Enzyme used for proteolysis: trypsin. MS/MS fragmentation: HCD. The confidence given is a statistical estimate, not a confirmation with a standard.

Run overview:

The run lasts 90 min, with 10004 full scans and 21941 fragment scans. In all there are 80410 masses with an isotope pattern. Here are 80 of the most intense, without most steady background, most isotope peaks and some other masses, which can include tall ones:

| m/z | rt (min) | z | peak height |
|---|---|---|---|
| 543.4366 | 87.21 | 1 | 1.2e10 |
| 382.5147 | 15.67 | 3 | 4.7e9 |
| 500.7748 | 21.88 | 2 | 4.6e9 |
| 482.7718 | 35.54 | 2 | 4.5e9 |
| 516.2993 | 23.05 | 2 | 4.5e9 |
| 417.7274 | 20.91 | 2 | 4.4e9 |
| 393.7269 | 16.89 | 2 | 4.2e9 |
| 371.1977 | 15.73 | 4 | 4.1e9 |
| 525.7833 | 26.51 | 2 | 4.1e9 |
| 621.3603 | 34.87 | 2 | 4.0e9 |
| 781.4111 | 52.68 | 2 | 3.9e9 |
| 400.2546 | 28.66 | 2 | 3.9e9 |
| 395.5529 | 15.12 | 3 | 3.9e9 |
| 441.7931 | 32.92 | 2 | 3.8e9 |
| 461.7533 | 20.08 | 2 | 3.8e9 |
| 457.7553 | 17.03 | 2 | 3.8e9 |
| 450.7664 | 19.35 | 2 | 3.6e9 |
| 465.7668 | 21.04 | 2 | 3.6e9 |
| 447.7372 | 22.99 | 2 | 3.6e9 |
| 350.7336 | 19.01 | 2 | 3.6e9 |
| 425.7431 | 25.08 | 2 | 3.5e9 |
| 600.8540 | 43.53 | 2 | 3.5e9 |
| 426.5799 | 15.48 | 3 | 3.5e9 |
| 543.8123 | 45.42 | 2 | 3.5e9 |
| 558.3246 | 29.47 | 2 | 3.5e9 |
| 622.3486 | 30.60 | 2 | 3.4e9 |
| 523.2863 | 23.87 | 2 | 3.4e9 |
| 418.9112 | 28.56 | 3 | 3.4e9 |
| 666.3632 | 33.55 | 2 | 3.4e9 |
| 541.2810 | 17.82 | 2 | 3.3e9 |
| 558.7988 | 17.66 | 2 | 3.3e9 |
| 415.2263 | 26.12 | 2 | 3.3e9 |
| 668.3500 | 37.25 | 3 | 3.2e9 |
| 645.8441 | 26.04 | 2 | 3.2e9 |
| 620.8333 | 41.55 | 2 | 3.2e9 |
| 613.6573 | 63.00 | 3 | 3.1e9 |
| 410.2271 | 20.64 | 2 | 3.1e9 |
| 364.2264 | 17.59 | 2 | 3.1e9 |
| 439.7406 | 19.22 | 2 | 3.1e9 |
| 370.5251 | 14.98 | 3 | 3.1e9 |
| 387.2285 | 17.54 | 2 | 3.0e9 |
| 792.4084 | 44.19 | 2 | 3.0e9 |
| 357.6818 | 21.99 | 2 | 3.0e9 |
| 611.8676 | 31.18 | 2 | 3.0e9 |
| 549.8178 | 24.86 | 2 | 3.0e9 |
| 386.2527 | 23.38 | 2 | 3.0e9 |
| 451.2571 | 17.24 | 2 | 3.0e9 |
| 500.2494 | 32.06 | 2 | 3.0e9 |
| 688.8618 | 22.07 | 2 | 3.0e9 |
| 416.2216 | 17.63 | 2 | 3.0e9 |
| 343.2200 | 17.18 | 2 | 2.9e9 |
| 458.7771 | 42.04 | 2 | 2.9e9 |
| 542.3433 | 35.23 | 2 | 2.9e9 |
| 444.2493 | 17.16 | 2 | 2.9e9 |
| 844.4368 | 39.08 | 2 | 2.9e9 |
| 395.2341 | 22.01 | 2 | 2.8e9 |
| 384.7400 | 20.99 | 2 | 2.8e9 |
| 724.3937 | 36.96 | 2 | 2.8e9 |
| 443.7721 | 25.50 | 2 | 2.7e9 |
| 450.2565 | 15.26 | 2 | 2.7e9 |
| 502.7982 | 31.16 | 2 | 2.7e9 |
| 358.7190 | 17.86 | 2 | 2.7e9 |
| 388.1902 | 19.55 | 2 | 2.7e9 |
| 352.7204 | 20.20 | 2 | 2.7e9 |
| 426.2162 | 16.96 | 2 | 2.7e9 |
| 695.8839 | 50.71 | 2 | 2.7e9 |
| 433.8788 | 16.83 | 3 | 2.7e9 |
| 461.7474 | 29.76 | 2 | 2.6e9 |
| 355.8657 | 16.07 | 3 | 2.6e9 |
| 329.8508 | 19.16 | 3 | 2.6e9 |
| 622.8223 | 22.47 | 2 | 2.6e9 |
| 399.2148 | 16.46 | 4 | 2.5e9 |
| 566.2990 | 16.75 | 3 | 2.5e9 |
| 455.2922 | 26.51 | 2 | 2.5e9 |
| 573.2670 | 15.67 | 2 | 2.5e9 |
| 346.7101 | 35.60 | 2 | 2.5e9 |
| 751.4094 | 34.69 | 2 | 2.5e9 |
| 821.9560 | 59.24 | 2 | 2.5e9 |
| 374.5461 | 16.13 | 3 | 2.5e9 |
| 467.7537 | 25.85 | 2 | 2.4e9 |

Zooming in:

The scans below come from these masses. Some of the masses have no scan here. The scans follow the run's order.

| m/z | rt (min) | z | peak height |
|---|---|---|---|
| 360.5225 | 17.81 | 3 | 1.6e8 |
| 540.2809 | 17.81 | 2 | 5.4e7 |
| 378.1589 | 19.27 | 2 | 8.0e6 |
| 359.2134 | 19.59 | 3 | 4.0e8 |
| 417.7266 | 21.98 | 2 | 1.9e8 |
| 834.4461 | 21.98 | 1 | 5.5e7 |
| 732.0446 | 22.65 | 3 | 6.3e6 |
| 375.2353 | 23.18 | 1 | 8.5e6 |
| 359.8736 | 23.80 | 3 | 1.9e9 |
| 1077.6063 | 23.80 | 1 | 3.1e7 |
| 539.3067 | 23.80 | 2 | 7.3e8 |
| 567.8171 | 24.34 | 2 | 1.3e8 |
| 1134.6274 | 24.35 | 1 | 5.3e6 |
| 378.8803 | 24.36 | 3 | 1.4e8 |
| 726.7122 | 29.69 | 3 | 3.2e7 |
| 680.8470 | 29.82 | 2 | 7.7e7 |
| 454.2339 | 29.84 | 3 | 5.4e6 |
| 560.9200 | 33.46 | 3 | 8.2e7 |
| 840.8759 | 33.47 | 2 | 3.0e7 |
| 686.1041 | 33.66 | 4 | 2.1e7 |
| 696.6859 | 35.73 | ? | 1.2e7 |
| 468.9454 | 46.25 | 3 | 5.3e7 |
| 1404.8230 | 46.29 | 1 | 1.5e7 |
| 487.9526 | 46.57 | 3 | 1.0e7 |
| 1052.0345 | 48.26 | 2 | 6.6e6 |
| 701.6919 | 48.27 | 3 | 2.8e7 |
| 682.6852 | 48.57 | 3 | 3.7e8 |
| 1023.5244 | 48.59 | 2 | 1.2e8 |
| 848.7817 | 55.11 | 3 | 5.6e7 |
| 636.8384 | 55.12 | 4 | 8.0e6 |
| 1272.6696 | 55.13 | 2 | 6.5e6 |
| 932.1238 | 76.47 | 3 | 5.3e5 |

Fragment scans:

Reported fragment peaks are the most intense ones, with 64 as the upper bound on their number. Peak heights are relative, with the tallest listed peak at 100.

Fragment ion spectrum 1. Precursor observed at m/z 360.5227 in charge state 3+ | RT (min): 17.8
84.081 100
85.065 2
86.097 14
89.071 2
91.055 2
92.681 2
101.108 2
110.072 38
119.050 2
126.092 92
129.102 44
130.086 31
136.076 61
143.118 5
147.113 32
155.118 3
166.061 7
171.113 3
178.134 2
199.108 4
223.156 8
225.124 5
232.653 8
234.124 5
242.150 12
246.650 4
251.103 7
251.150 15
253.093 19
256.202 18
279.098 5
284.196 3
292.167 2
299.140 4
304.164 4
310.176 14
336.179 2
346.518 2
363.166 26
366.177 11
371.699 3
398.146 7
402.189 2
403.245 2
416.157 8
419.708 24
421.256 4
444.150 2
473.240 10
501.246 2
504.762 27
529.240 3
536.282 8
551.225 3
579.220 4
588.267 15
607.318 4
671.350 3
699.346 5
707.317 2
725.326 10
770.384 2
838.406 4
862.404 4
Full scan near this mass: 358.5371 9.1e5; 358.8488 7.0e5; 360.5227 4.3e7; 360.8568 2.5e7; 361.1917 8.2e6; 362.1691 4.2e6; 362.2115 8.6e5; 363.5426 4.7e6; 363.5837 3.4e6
Top hit: (ac)-AKLHDYYK, probability 90% or AK(ac)LHDYYK, probability 5%
Too few site-determining ions to place the modification firmly.
Fragment assignments (first sequence): imm(K-NH3) at 84.081, imm(Y) at 136.076, y(1)-H2O at 129.102, imm(H) at 110.072, y(1) at 147.113, y(1)-NH3 at 130.086, y(5)^2 at 363.166, y(6)^2 at 419.708, internal-HD at 253.093, y(4) at 588.267, internal-LH at 251.150, imm(L/I) at 86.097, y(2) at 310.176, b(2) at 242.150, internal-LHD at 366.177, y(5) at 725.326, y(3) at 473.240, internal-HDY at 416.157, internal-LH-CO at 223.156, internal-DY-CO at 251.103, internal-DY at 279.098, b(2)-NH3 at 225.124, b(5) at 607.318, y(6) at 838.406, b(4)^2 at 246.650, b(5)^2 at 304.164, internal-HDYY at 579.220, internal-LHDY at 529.240, y(2)-H2O at 292.167, y(5)-H2O at 707.317, imm(K) at 101.108, b(6) at 770.384

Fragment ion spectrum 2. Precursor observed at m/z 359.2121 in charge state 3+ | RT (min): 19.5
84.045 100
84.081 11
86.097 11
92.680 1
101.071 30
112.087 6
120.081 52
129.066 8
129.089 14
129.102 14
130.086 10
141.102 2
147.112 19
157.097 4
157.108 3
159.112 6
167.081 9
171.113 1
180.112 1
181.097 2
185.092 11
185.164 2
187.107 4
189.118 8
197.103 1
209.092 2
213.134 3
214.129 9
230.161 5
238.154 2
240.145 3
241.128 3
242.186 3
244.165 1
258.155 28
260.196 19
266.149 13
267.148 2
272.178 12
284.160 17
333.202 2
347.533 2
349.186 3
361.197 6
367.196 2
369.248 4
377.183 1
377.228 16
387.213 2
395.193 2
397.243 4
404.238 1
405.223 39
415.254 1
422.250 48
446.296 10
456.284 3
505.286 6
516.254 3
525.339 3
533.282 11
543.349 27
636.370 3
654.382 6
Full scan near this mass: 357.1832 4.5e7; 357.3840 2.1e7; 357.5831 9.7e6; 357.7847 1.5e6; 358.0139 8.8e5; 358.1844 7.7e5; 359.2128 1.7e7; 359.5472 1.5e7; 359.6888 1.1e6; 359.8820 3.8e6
Top hit: RTFQPSVLK, probability 98%
Fragment assignments: imm(Q-NH3) at 84.045, imm(F) at 120.081, b(3) at 405.223, imm(Q) at 101.071, b(2) at 258.155, y(5) at 543.349, y(2) at 260.196, y(1) at 147.112, internal-PSV at 284.160, a(3) at 377.228, y(1)-H2O at 129.102, internal-PSV-H2O at 266.149, y(5)^2 at 272.178, imm(L/I) at 86.097, internal-PS at 185.092, imm(K-NH3) at 84.081, b(4) at 533.282, y(4) at 446.296, y(1)-NH3 at 130.086, internal-PS-H2O at 167.081, imm(R-NH3) at 112.087, y(6)-NH3 at 654.382, a(4) at 505.286, internal-SV-CO at 159.112, a(2) at 230.161, internal-SV at 187.107, internal-PS-CO at 157.097, internal-PSVL at 397.243, b(2)-H2O at 240.145, y(5)-H2O at 525.339, b(2)-NH3 at 241.128, y(2)-H2O at 242.186, b(4)-NH3 at 516.254, b(4)^2 at 267.148, b(3)-H2O at 387.213, internal-TFQ at 377.183

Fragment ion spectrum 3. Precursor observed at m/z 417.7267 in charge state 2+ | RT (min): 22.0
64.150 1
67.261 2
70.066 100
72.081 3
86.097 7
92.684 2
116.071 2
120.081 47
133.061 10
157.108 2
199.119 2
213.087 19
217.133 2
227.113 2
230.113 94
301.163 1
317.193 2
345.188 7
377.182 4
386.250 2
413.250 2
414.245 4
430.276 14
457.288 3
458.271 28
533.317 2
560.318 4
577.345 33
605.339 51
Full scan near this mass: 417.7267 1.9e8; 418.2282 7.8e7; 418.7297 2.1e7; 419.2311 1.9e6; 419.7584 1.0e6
Top hit: RSTIFPN, probability 95%
Fragment assignments: imm(P) at 70.066, y(2) at 230.113, b(5) at 605.339, imm(F) at 120.081, a(5) at 577.345, b(4) at 458.271, y(2)-NH3 at 213.087, a(4) at 430.276, y(1) at 133.061, imm(L/I) at 86.097, b(3) at 345.188, y(3) at 377.182, a(3) at 317.193, b(2)-NH3 at 227.113

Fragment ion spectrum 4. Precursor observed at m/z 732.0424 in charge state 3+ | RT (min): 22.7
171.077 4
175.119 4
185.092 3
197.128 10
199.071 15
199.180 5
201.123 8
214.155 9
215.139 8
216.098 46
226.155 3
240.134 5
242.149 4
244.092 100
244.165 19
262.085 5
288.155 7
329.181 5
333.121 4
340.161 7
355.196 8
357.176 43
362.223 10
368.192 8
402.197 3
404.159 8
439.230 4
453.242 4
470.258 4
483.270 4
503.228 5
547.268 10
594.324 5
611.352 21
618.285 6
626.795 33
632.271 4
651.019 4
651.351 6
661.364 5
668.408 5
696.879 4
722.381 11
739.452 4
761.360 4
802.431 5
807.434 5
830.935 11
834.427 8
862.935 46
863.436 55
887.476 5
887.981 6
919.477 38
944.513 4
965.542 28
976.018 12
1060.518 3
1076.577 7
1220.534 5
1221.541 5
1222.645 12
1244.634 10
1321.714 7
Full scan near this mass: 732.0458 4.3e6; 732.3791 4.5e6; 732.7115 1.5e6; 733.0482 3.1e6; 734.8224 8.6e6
Top hit: (cam)-GEILGGM(ox)AAVEQPEKPAAQPK, probability 45% or GE(cam)ILGGM(ox)AAVEQPEKPAAQPK, probability 25%
Too few site-determining ions to place the modification firmly.
Fragment assignments (first sequence): b(2) at 244.092, y(17)^2 M+1 at 863.436, a(2) at 216.098, y(17)^2 at 862.935, b(3) at 357.176, y(18)^2 at 919.477, y(9) at 965.542, y(6) at 611.352, y(2) at 244.165, y(19)^2 at 976.018, y(11) at 1222.645, y(17)-CH4SO^2 at 830.935, internal-PAAQ at 368.192, y(3)-NH3 at 355.196, y(16)^2 at 834.427, y(10)-NH3 at 1076.577, y(12) at 1321.714, y(18)-CH4SO^2 M+1 at 887.981, y(19)^3 M+1 at 651.351, y(6)-NH3 at 594.324, y(18)-CH4SO^2 at 887.476, y(16)-CH4SO^2 at 802.431, internal-GGM(ox) at 262.085, a(3) at 329.181, internal-PAA at 240.134, y(12)^2 at 661.364, y(13)^2 at 696.879, y(7) at 739.452, internal-AAV at 242.149, internal-GGM(ox)A at 333.121, b(4) at 470.258, y(9)^2 at 483.270, y(19)^3 at 651.019, y(2)-H2O at 226.155

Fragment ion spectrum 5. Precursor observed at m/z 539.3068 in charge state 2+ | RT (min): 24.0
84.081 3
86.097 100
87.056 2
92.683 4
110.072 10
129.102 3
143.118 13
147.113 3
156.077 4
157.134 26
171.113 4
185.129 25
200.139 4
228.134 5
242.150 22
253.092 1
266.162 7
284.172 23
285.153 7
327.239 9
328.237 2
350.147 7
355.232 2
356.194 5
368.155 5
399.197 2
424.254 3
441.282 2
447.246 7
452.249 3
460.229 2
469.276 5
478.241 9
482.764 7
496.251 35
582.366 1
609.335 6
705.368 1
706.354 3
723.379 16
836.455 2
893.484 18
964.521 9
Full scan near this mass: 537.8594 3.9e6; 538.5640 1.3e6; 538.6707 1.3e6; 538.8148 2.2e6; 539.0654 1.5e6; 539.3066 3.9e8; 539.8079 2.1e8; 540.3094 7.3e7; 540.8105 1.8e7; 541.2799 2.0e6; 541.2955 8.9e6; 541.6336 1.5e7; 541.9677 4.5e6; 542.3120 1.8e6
Top hit: IAGINIPDHK, probability 99%
Fragment assignments: imm(L/I) at 86.097, y(4) at 496.251, a(2) at 157.134, b(2) at 185.129, y(2) at 284.172, b(3) at 242.150, y(8) at 893.484, y(6) at 723.379, internal-GI-CO at 143.118, imm(H) at 110.072, y(9) at 964.521, a(4) at 327.239, y(4)-H2O at 478.241, y(9)^2 at 482.764, internal-GIN at 285.153, y(8)^2 at 447.246, internal-PDH at 350.147, y(2)-H2O at 266.162, y(5) at 609.335, b(5) at 469.276, internal-AGIN at 356.194, internal-IN at 228.134, internal-GI at 171.113, internal-IN-CO at 200.139, y(1) at 147.113, imm(K-NH3) at 84.081, y(1)-H2O at 129.102, y(6)-NH3 at 706.354, b(5)-NH3 at 452.249, imm(N) at 87.056, a(5) at 441.282, y(3) at 399.197, y(7) at 836.455, b(4) at 355.232, y(6)-H2O at 705.368, internal-DH at 253.092, b(6) at 582.366

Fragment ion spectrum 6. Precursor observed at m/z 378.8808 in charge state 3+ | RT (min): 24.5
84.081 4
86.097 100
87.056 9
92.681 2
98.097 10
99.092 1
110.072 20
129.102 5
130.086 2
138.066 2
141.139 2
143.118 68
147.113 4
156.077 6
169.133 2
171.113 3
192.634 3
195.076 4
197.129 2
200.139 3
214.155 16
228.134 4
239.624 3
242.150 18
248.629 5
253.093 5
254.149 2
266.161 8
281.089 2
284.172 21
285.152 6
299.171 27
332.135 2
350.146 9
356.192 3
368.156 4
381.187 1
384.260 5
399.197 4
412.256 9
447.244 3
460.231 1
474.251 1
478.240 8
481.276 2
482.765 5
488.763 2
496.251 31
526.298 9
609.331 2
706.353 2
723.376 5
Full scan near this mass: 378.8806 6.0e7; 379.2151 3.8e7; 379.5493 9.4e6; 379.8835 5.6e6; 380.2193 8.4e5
Relative to scan 5, this peptide measures about 57.02 Da heavier. Shared peaks include scan 5's y(1), y(2), y(3), y(4), y(5), y(6), y(8)^2 and y(9)^2. Moved by the same mass: scan 5's b(2) to 242.150, b(3) to 299.171, b(4) to 412.256, b(5) to 526.298.
Top hit: (cam)-IAGINIPDHK, probability 90%
Fragment assignments: imm(L/I) at 86.097, a(1) at 143.118, y(4) at 496.251, b(3) at 299.171, y(2) at 284.172, imm(H) at 110.072, b(2) at 242.150, a(2) at 214.155, internal-PDH at 350.146, b(5) at 526.298, imm(N) at 87.056, b(4) at 412.256, y(2)-H2O at 266.161, y(4)-H2O at 478.240, a(4) at 384.260, y(4)^2 at 248.629, y(6) at 723.376, y(1)-H2O at 129.102, internal-DH at 253.093, y(9)^2 at 482.765, imm(K-NH3) at 84.081, y(3) at 399.197, y(1) at 147.113, internal-IN at 228.134, b(1) at 171.113, internal-IN-CO at 200.139, internal-AGIN at 356.192, y(8)^2 at 447.244, y(4)-H2O^2 at 239.624, y(5) at 609.331, y(1)-NH3 at 130.086, y(6)-NH3 at 706.353, y(9)-NH3^2 at 474.251, y(3)-H2O at 381.187

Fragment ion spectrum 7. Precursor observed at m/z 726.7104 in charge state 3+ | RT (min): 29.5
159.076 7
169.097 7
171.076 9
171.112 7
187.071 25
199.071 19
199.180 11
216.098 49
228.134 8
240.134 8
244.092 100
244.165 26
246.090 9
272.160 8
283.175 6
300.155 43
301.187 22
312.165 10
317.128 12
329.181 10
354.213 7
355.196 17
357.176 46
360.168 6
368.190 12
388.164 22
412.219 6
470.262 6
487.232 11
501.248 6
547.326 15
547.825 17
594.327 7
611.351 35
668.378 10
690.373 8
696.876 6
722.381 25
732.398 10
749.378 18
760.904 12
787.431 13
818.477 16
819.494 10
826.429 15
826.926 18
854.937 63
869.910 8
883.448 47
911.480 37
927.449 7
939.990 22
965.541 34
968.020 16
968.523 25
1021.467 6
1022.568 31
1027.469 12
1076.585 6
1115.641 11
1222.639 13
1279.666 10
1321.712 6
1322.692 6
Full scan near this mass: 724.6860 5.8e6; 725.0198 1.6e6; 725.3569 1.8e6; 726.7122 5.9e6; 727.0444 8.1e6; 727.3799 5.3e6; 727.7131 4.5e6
Top hit: no confident match

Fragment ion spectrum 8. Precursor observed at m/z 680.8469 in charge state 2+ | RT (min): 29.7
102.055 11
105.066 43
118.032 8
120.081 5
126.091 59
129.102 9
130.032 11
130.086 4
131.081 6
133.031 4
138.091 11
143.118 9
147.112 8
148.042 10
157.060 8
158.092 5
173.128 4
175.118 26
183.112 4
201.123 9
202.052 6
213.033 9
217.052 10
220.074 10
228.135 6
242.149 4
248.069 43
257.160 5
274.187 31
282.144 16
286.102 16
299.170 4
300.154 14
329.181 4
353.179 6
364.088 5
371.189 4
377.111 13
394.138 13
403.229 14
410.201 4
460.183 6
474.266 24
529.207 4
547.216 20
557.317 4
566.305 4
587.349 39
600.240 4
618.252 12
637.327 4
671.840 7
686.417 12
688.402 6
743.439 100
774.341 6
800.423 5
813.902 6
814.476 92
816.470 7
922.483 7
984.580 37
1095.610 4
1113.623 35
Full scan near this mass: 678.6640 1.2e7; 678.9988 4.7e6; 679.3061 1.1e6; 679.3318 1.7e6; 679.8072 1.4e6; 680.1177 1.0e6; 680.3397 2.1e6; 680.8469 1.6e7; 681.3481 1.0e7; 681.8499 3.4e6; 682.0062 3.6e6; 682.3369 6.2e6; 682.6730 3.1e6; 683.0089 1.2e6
Top hit: SC(cam)EK(ac)AGVLAEVR, probability 90%
Fragment assignments: y(7) at 743.439, y(8) at 814.476, imm(K(ac)-NH3) at 126.091, b(2) at 248.069, y(5) at 587.349, y(9) at 984.580, y(10) at 1113.623, y(2) at 274.187, y(1) at 175.118, y(4) at 474.266, b(4) at 547.216, internal-EK(ac)-H2O at 282.144, internal-EK(ac) at 300.154, y(3) at 403.229, b(3) at 377.111, b(5) at 618.252, y(6) at 686.417, imm(E) at 102.055, a(2) at 220.074, imm(K(ac)) at 143.118, precursor-H2O^2 at 671.840, b(7) at 774.341, internal-C(cam)EK(ac) at 460.183, internal-AGV at 228.135, internal-EK(ac)A-H2O at 353.179, y(2)-NH3 at 257.160, y(1)-NH3 at 158.092, y(10)^2 at 557.317, y(10)-H2O at 1095.610, internal-K(ac)AG at 299.170, y(11)^2 at 637.327, b(4)-H2O at 529.207, internal-EK(ac)A at 371.189, internal-K(ac)A at 242.149, b(5)-H2O at 600.240

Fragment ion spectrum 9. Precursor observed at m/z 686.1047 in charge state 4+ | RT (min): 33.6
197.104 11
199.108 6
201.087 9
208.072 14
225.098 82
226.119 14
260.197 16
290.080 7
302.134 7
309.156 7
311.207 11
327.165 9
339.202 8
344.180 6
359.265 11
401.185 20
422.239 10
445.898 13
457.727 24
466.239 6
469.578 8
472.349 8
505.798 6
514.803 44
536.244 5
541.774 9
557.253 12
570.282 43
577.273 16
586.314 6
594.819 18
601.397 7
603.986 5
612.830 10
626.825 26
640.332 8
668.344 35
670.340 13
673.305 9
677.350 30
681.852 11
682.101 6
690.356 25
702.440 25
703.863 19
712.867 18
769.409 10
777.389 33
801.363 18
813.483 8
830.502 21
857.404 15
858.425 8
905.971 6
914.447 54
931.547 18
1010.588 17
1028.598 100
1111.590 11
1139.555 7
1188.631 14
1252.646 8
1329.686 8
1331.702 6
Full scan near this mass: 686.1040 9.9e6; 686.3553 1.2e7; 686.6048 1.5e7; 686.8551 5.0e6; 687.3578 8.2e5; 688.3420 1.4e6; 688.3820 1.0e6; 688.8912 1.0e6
Top hit: SHPVDHQLPAGITAEC(cam)PTQTEIVLK, probability 99%
Fragment assignments: y(9) at 1028.598, b(2) at 225.098, b(8) at 914.447, y(9)^2 at 514.803, b(11)^2 at 570.282, b(13)-H2O^2 at 668.344, b(15)^2 at 777.389, b(13)^2 at 677.350, b(12)^2 at 626.825, y(6) at 702.440, internal-PVDHQL at 690.356, b(8)^2 at 457.727, y(7) at 830.502, b(7)^2 at 401.185, b(14)-H2O^2 at 703.863, b(7) at 801.363, b(14)^2 at 712.867, y(10)^2 at 594.819, y(8) at 931.547, y(9)-H2O at 1010.588, internal-PVDHQ at 577.273, y(2) at 260.197, b(16)^2 at 857.404, internal-PAG at 226.119, y(10) at 1188.631, internal-PTQTEI at 670.340, internal-PTQTE at 557.253, precursor-NH3^4 at 681.852, a(2) at 197.104, y(3) at 359.265, b(6) at 673.305, internal-PTQ at 327.165, internal-AE at 201.087, b(10)^2 at 541.774, y(4) at 472.349, b(12) at 1252.646, internal-QLP at 339.202, internal-EC(cam) at 290.080, b(11) at 1139.555, internal-TAE at 302.134, y(5) at 601.397, internal-PTQ-H2O at 309.156, internal-PT at 199.108, internal-TEI at 344.180, y(9)-H2O^2 at 505.798, y(17)-NH3^2 at 905.971, precursor-NH3^4 M+1 at 682.101, b(5) at 536.244

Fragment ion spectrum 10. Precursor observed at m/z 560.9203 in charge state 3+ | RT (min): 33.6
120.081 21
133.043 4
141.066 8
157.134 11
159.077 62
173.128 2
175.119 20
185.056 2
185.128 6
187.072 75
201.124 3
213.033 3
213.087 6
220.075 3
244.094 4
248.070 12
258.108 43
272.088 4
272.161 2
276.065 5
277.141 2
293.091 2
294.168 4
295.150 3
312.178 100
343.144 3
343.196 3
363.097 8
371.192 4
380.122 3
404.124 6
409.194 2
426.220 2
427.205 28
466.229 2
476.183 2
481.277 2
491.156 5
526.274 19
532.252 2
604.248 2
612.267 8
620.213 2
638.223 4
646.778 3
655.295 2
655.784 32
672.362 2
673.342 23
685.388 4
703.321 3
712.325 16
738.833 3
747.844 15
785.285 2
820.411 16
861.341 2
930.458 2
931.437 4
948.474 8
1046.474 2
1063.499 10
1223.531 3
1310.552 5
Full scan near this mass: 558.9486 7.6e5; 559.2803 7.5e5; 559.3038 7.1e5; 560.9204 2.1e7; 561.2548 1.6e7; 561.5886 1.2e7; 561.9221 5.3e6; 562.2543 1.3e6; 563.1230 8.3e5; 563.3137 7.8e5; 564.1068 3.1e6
Top hit: DAALSC(cam)DQFFVN(deam)HR, probability 99%
Fragment assignments: y(2) at 312.178, b(2) at 187.072, a(2) at 159.077, b(3) at 258.108, y(10)^2 at 655.784, y(3) at 427.205, y(5) at 673.342, imm(F) at 120.081, y(1) at 175.119, y(4) at 526.274, y(11)^2 at 712.325, y(6) at 820.411, y(12)^2 at 747.844, internal-SC(cam) at 248.070, internal-AL-CO at 157.134, y(8) at 1063.499, y(7) at 948.474, y(9)^2 at 612.267, internal-SC(cam)D at 363.097, internal-C(cam)DQ at 404.124, internal-AL at 185.128, internal-SC(cam)DQ at 491.156, internal-C(cam)D at 276.065, y(10) at 1310.552, y(2)-H2O at 294.168, b(4) at 371.192, y(7)-NH3 at 931.437, imm(C(cam)) at 133.043, internal-DQ at 244.094, y(11)-H2O^2 at 703.321, y(10)-H2O^2 at 646.778, a(4) at 343.196, y(2)-NH3 at 295.150, internal-SC(cam)-CO at 220.075, y(9) at 1223.531, internal-LS at 201.124, y(12)-H2O^2 at 738.833, y(3)-H2O at 409.194, y(8)^2 at 532.252, y(7)-NH3^2 at 466.229, internal-LSC(cam)D at 476.183, internal-ALS at 272.161, y(8)-NH3 at 1046.474, internal-LS-CO at 173.128, b(8) at 861.341

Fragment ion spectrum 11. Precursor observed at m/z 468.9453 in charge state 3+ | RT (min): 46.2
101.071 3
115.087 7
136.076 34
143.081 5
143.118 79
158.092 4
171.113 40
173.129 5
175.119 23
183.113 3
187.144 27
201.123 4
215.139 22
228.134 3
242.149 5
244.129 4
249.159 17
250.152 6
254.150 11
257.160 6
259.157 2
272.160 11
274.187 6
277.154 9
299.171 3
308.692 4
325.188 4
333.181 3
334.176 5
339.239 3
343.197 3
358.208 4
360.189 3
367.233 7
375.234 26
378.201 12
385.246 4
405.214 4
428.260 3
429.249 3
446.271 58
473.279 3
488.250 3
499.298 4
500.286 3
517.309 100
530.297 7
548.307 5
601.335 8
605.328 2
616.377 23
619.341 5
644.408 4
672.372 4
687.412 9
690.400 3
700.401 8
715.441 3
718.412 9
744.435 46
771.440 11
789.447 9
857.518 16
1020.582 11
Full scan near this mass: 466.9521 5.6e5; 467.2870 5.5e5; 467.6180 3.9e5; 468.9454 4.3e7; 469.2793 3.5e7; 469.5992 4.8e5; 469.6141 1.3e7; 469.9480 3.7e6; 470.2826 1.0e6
Top hit: AVTLYLGAVAATVR, probability 99%
Fragment assignments: y(5) at 517.309, a(2) at 143.118, y(4) at 446.271, y(8) at 744.435, b(2) at 171.113, imm(Y) at 136.076, internal-TL-CO at 187.144, y(3) at 375.234, y(6) at 616.377, y(1) at 175.119, internal-TL at 215.139, internal-LY-CO at 249.159, y(9) at 857.518, internal-TLY at 378.201, b(8)-H2O at 771.440, y(10) at 1020.582, b(3)-H2O at 254.150, b(3) at 272.160, internal-LY at 277.154, b(8) at 789.447, b(7) at 718.412, y(7) at 687.412, b(7)-H2O at 700.401, b(4)-H2O at 367.233, b(5)-H2O at 530.297, internal-AA-CO at 115.087, y(2) at 274.187, y(2)-NH3 at 257.160, y(5)-H2O^2 at 250.152, internal-AA at 143.081, internal-VT-CO at 173.129, b(5) at 548.307, internal-LGA at 242.149, internal-YLG at 334.176, y(3)-NH3 at 358.208, internal-AAT at 244.129, y(5)-H2O at 499.298, b(4) at 385.246, y(1)-NH3 at 158.092, y(6)^2 at 308.692, internal-VT at 201.123, internal-YLGA at 405.214, internal-GAV at 228.134, y(4)-H2O at 428.260, internal-TLY-H2O at 360.189, y(5)-NH3 at 500.286, internal-VT-H2O at 183.113, y(4)-NH3 at 429.249, internal-VAAT at 343.197, internal-GAVA at 299.171, y(5)^2 at 259.157

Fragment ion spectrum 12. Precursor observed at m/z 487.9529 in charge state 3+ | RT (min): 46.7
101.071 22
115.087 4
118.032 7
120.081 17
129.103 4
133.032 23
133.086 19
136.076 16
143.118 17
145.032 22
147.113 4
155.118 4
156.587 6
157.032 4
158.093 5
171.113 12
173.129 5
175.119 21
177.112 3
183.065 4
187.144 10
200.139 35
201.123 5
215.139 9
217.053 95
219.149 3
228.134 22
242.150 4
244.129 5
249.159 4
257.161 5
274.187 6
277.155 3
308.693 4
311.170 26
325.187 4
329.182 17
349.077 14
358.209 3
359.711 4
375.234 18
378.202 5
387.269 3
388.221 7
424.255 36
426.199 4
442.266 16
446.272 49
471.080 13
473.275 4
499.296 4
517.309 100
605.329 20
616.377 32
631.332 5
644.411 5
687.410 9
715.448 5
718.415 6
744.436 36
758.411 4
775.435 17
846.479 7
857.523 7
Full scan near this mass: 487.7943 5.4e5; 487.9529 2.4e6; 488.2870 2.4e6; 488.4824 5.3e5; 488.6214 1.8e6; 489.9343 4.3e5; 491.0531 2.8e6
Relative to scan 11, this peptide measures about 57.02 Da heavier. The peaks in common include scan 11's y(3), y(4), y(5), y(6), y(6)^2, y(7), y(8) and y(9). Shifted by that mass: that scan's b(2) to 228.134, b(3) to 329.182, b(4) to 442.266, b(5) to 605.329, b(7) to 775.435.
Top hit: (cam)-AVTLYLGAVAATVR, probability 70%
Fragment assignments: y(5) at 517.309, y(4) at 446.272, b(4)-H2O at 424.255, y(8) at 744.436, a(2) at 200.139, y(6) at 616.377, b(3)-H2O at 311.170, a(1) at 101.071, b(2) at 228.134, y(1) at 175.119, b(5) at 605.329, y(3) at 375.234, b(3) at 329.182, b(7) at 775.435, internal-LG-CO at 143.118, b(4) at 442.266, imm(Y) at 136.076, internal-LG at 171.113, internal-TL-CO at 187.144, y(7) at 687.410, internal-TL at 215.139, b(8) at 846.479, y(9) at 857.523, y(2) at 274.187, b(6) at 718.415, y(2)-NH3 at 257.161, internal-AAT at 244.129, internal-VT-CO at 173.129, internal-VT at 201.123, y(1)-NH3 at 158.093, internal-TLY at 378.202, internal-LGA at 242.150, y(6)^2 at 308.693, y(5)-H2O at 499.296, internal-LY-CO at 249.159, internal-LY at 277.155, y(3)-NH3 at 358.209

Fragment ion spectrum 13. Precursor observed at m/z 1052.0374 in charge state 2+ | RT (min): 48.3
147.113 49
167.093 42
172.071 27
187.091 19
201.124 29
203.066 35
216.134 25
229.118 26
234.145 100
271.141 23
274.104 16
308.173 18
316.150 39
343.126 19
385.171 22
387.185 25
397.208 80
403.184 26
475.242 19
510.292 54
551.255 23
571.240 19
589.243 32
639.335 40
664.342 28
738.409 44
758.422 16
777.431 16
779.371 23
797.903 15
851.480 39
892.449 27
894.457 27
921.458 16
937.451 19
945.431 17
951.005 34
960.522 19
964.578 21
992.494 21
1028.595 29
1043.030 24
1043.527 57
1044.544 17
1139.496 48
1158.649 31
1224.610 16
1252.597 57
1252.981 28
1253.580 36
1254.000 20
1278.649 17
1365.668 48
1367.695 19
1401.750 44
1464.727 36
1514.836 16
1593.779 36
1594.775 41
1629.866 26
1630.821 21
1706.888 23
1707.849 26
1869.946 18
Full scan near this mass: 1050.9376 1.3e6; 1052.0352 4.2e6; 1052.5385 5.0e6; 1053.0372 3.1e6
Top hit: SDLSADINEH(cam)LIVELYSK, probability 90%
Fragment assignments: y(2) at 234.145, y(3) at 397.208, b(11) at 1252.597, precursor-NH3^2 at 1043.527, y(4) at 510.292, y(1) at 147.113, b(12) at 1365.668, b(10) at 1139.496, y(6) at 738.409, y(11) at 1401.750, b(14) M+1 at 1594.775, y(5) at 639.335, y(7) at 851.480, b(3) at 316.150, b(14) at 1593.779, b(13) at 1464.727, b(2) at 203.066, y(16)^2 at 951.005, b(6) at 589.243, y(9) at 1158.649, internal-LS at 201.124, y(15)^2 at 894.457, b(4) at 403.184, y(13) at 1629.866, internal-DL at 229.118, internal-DLSA at 387.185, y(2)-H2O at 216.134, precursor-H2O^2 at 1043.030, internal-INEH(cam) at 551.255, b(15) at 1706.888, b(4)-H2O at 385.171, y(8) at 964.578, b(6)-H2O at 571.240, b(16) at 1869.946, internal-H(cam)L at 308.173, b(9) at 945.431, internal-SAD at 274.104, y(12) at 1514.836

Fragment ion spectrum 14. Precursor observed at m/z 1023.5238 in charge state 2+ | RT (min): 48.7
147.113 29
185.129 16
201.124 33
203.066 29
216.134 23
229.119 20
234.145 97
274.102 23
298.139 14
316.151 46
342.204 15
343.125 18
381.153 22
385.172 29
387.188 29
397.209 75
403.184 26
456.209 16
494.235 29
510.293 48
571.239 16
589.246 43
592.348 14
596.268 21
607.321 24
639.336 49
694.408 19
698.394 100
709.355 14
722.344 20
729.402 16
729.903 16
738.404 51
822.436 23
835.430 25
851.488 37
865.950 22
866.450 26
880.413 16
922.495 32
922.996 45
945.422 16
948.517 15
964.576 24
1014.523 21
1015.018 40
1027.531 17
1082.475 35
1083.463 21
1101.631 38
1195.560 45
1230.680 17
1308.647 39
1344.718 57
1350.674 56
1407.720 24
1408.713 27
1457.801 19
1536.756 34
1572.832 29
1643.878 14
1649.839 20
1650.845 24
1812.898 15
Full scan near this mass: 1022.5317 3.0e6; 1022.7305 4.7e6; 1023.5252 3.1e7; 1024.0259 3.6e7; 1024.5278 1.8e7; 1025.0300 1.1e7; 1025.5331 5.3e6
Against scan 13, the neutral mass is about 57.03 Da lighter. The peaks in common include that scan's y(1), y(2), y(3), y(4), y(5), y(6), y(7) and y(8). Shifted by that mass: that scan's b(10) to 1082.475, b(11) to 1195.560, b(12) to 1308.647, b(13) to 1407.720, b(14) to 1536.756.
Top hit: SDLSADINEHLIVELYSK, probability 99%
Fragment assignments: y(2) at 234.145, y(3) at 397.209, y(11) at 1344.718, y(6) at 738.404, y(5) at 639.336, y(4) at 510.293, b(3) at 316.151, b(11) at 1195.560, y(16)^2 M+1 at 922.996, b(6) at 589.246, precursor-NH3^2 at 1015.018, b(12) at 1308.647, y(9) at 1101.631, y(7) at 851.488, b(10) at 1082.475, b(14) at 1536.756, internal-LS at 201.124, y(16)^2 at 922.495, b(4)-H2O at 385.172, y(13) at 1572.832, b(2) at 203.066, internal-INEH at 494.235, y(1) at 147.113, internal-DLSA at 387.188, b(13) M+1 at 1408.713, b(4) at 403.184, y(15)^2 M+1 at 866.450, y(10)-NH3^2 at 607.321, y(8) at 964.576, b(13) at 1407.720, b(15) M+1 at 1650.845, internal-SAD at 274.102, y(14)^2 at 822.436, y(2)-H2O at 216.134, y(15)^2 at 865.950, internal-NEH at 381.153, precursor-H2O^2 at 1014.523, internal-DL at 229.119, b(15) at 1649.839, y(12) at 1457.801, y(10) at 1230.680, b(6)-H2O at 571.239, b(5)-H2O at 456.209, y(12)^2 M+1 at 729.903, y(12)^2 at 729.402, b(9) at 945.422, internal-IVE at 342.204, b(16) at 1812.898, b(3)-H2O at 298.139, y(14) at 1643.878

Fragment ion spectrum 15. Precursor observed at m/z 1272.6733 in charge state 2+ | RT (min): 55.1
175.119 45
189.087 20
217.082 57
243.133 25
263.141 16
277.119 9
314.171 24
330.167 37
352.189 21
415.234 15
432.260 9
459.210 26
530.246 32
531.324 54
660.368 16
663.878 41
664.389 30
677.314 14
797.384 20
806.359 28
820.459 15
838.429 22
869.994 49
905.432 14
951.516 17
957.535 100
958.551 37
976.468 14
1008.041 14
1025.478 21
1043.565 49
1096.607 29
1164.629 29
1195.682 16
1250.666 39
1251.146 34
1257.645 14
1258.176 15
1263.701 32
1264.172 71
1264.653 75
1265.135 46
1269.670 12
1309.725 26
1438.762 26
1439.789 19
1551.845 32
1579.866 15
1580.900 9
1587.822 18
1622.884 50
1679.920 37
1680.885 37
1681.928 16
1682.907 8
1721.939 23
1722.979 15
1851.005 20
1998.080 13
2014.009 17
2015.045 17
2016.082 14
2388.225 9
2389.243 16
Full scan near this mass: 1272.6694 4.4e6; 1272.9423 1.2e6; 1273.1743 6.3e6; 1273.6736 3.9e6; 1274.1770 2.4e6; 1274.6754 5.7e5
Top hit: SELEAFEVALENVRPTVEVK(ac)SR, probability 90%
Fragment assignments: y(8) at 957.535, b(2) at 217.082, y(4) at 531.324, y(14)-NH3 at 1622.884, y(18)^2 at 1043.565, y(15)^2 at 869.994, y(1) at 175.119, y(11)^2 at 663.878, b(3) at 330.167, y(13)-NH3 at 1551.845, b(5) at 530.246, y(9)-NH3 at 1096.607, y(20)^2 at 1164.629, b(7) at 806.359, b(4) at 459.210, y(12)-NH3 at 1438.762, y(11)-NH3 at 1309.725, internal-EL at 243.133, internal-LEA at 314.171, y(15)-NH3 at 1721.939, y(16)-NH3 at 1851.005, a(2) at 189.087, b(18) at 2014.009, y(5) at 660.368, y(10)-NH3 at 1195.682, y(14)^2 at 820.459, y(3)-NH3 at 415.234, b(8) at 905.432, b(6) at 677.314, y(17)^2 at 1008.041, b(9) at 976.468, y(17)-NH3 at 1998.080, internal-FE at 277.119, y(3) at 432.260

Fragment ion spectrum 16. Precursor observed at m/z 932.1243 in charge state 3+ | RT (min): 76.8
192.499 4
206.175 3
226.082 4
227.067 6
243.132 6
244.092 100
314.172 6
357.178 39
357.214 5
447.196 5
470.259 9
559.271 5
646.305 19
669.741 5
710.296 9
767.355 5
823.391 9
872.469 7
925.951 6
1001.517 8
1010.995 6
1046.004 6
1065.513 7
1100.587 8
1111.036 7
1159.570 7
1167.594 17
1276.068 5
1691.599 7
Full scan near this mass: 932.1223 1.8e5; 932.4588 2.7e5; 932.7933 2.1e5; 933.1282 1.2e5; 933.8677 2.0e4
Top hit: unknown

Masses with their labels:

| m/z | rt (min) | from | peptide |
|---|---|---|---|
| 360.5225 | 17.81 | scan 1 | (ac)-AKLHDYYK (site uncertain) |
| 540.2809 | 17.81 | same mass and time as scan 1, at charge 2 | (ac)-AKLHDYYK (site uncertain) |
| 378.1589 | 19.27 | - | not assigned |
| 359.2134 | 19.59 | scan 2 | RTFQPSVLK |
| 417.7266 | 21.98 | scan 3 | RSTIFPN |
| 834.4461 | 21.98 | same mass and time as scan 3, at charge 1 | RSTIFPN |
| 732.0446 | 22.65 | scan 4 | (cam)-GEILGGM(ox)AAVEQPEKPAAQPK (only a guess) |
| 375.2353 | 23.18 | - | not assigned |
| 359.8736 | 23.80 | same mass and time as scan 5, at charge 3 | IAGINIPDHK |
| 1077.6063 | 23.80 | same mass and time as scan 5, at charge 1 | IAGINIPDHK |
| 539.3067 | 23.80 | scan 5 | IAGINIPDHK |
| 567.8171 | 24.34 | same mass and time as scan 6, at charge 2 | (cam)-IAGINIPDHK |
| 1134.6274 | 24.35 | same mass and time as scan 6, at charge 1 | (cam)-IAGINIPDHK |
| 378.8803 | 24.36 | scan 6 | (cam)-IAGINIPDHK |
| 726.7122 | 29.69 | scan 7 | not assigned |
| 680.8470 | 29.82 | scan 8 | SC(cam)EK(ac)AGVLAEVR |
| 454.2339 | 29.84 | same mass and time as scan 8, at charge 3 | SC(cam)EK(ac)AGVLAEVR |
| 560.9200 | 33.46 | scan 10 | DAALSC(cam)DQFFVN(deam)HR |
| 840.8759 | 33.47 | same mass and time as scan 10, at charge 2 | DAALSC(cam)DQFFVN(deam)HR |
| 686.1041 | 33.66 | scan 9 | SHPVDHQLPAGITAEC(cam)PTQTEIVLK |
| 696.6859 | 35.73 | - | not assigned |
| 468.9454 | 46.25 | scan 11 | AVTLYLGAVAATVR |
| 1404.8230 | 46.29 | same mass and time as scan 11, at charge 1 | AVTLYLGAVAATVR |
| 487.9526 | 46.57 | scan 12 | (cam)-AVTLYLGAVAATVR (uncertain) |
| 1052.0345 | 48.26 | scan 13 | SDLSADINEH(cam)LIVELYSK |
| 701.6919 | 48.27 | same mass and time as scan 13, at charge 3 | SDLSADINEH(cam)LIVELYSK |
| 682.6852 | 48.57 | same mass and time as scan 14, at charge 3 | SDLSADINEHLIVELYSK |
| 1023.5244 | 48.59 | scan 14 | SDLSADINEHLIVELYSK |
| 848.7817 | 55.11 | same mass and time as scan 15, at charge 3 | SELEAFEVALENVRPTVEVK(ac)SR |
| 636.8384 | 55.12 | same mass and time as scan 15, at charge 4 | SELEAFEVALENVRPTVEVK(ac)SR |
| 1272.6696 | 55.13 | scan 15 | SELEAFEVALENVRPTVEVK(ac)SR |
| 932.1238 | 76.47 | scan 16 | not assigned |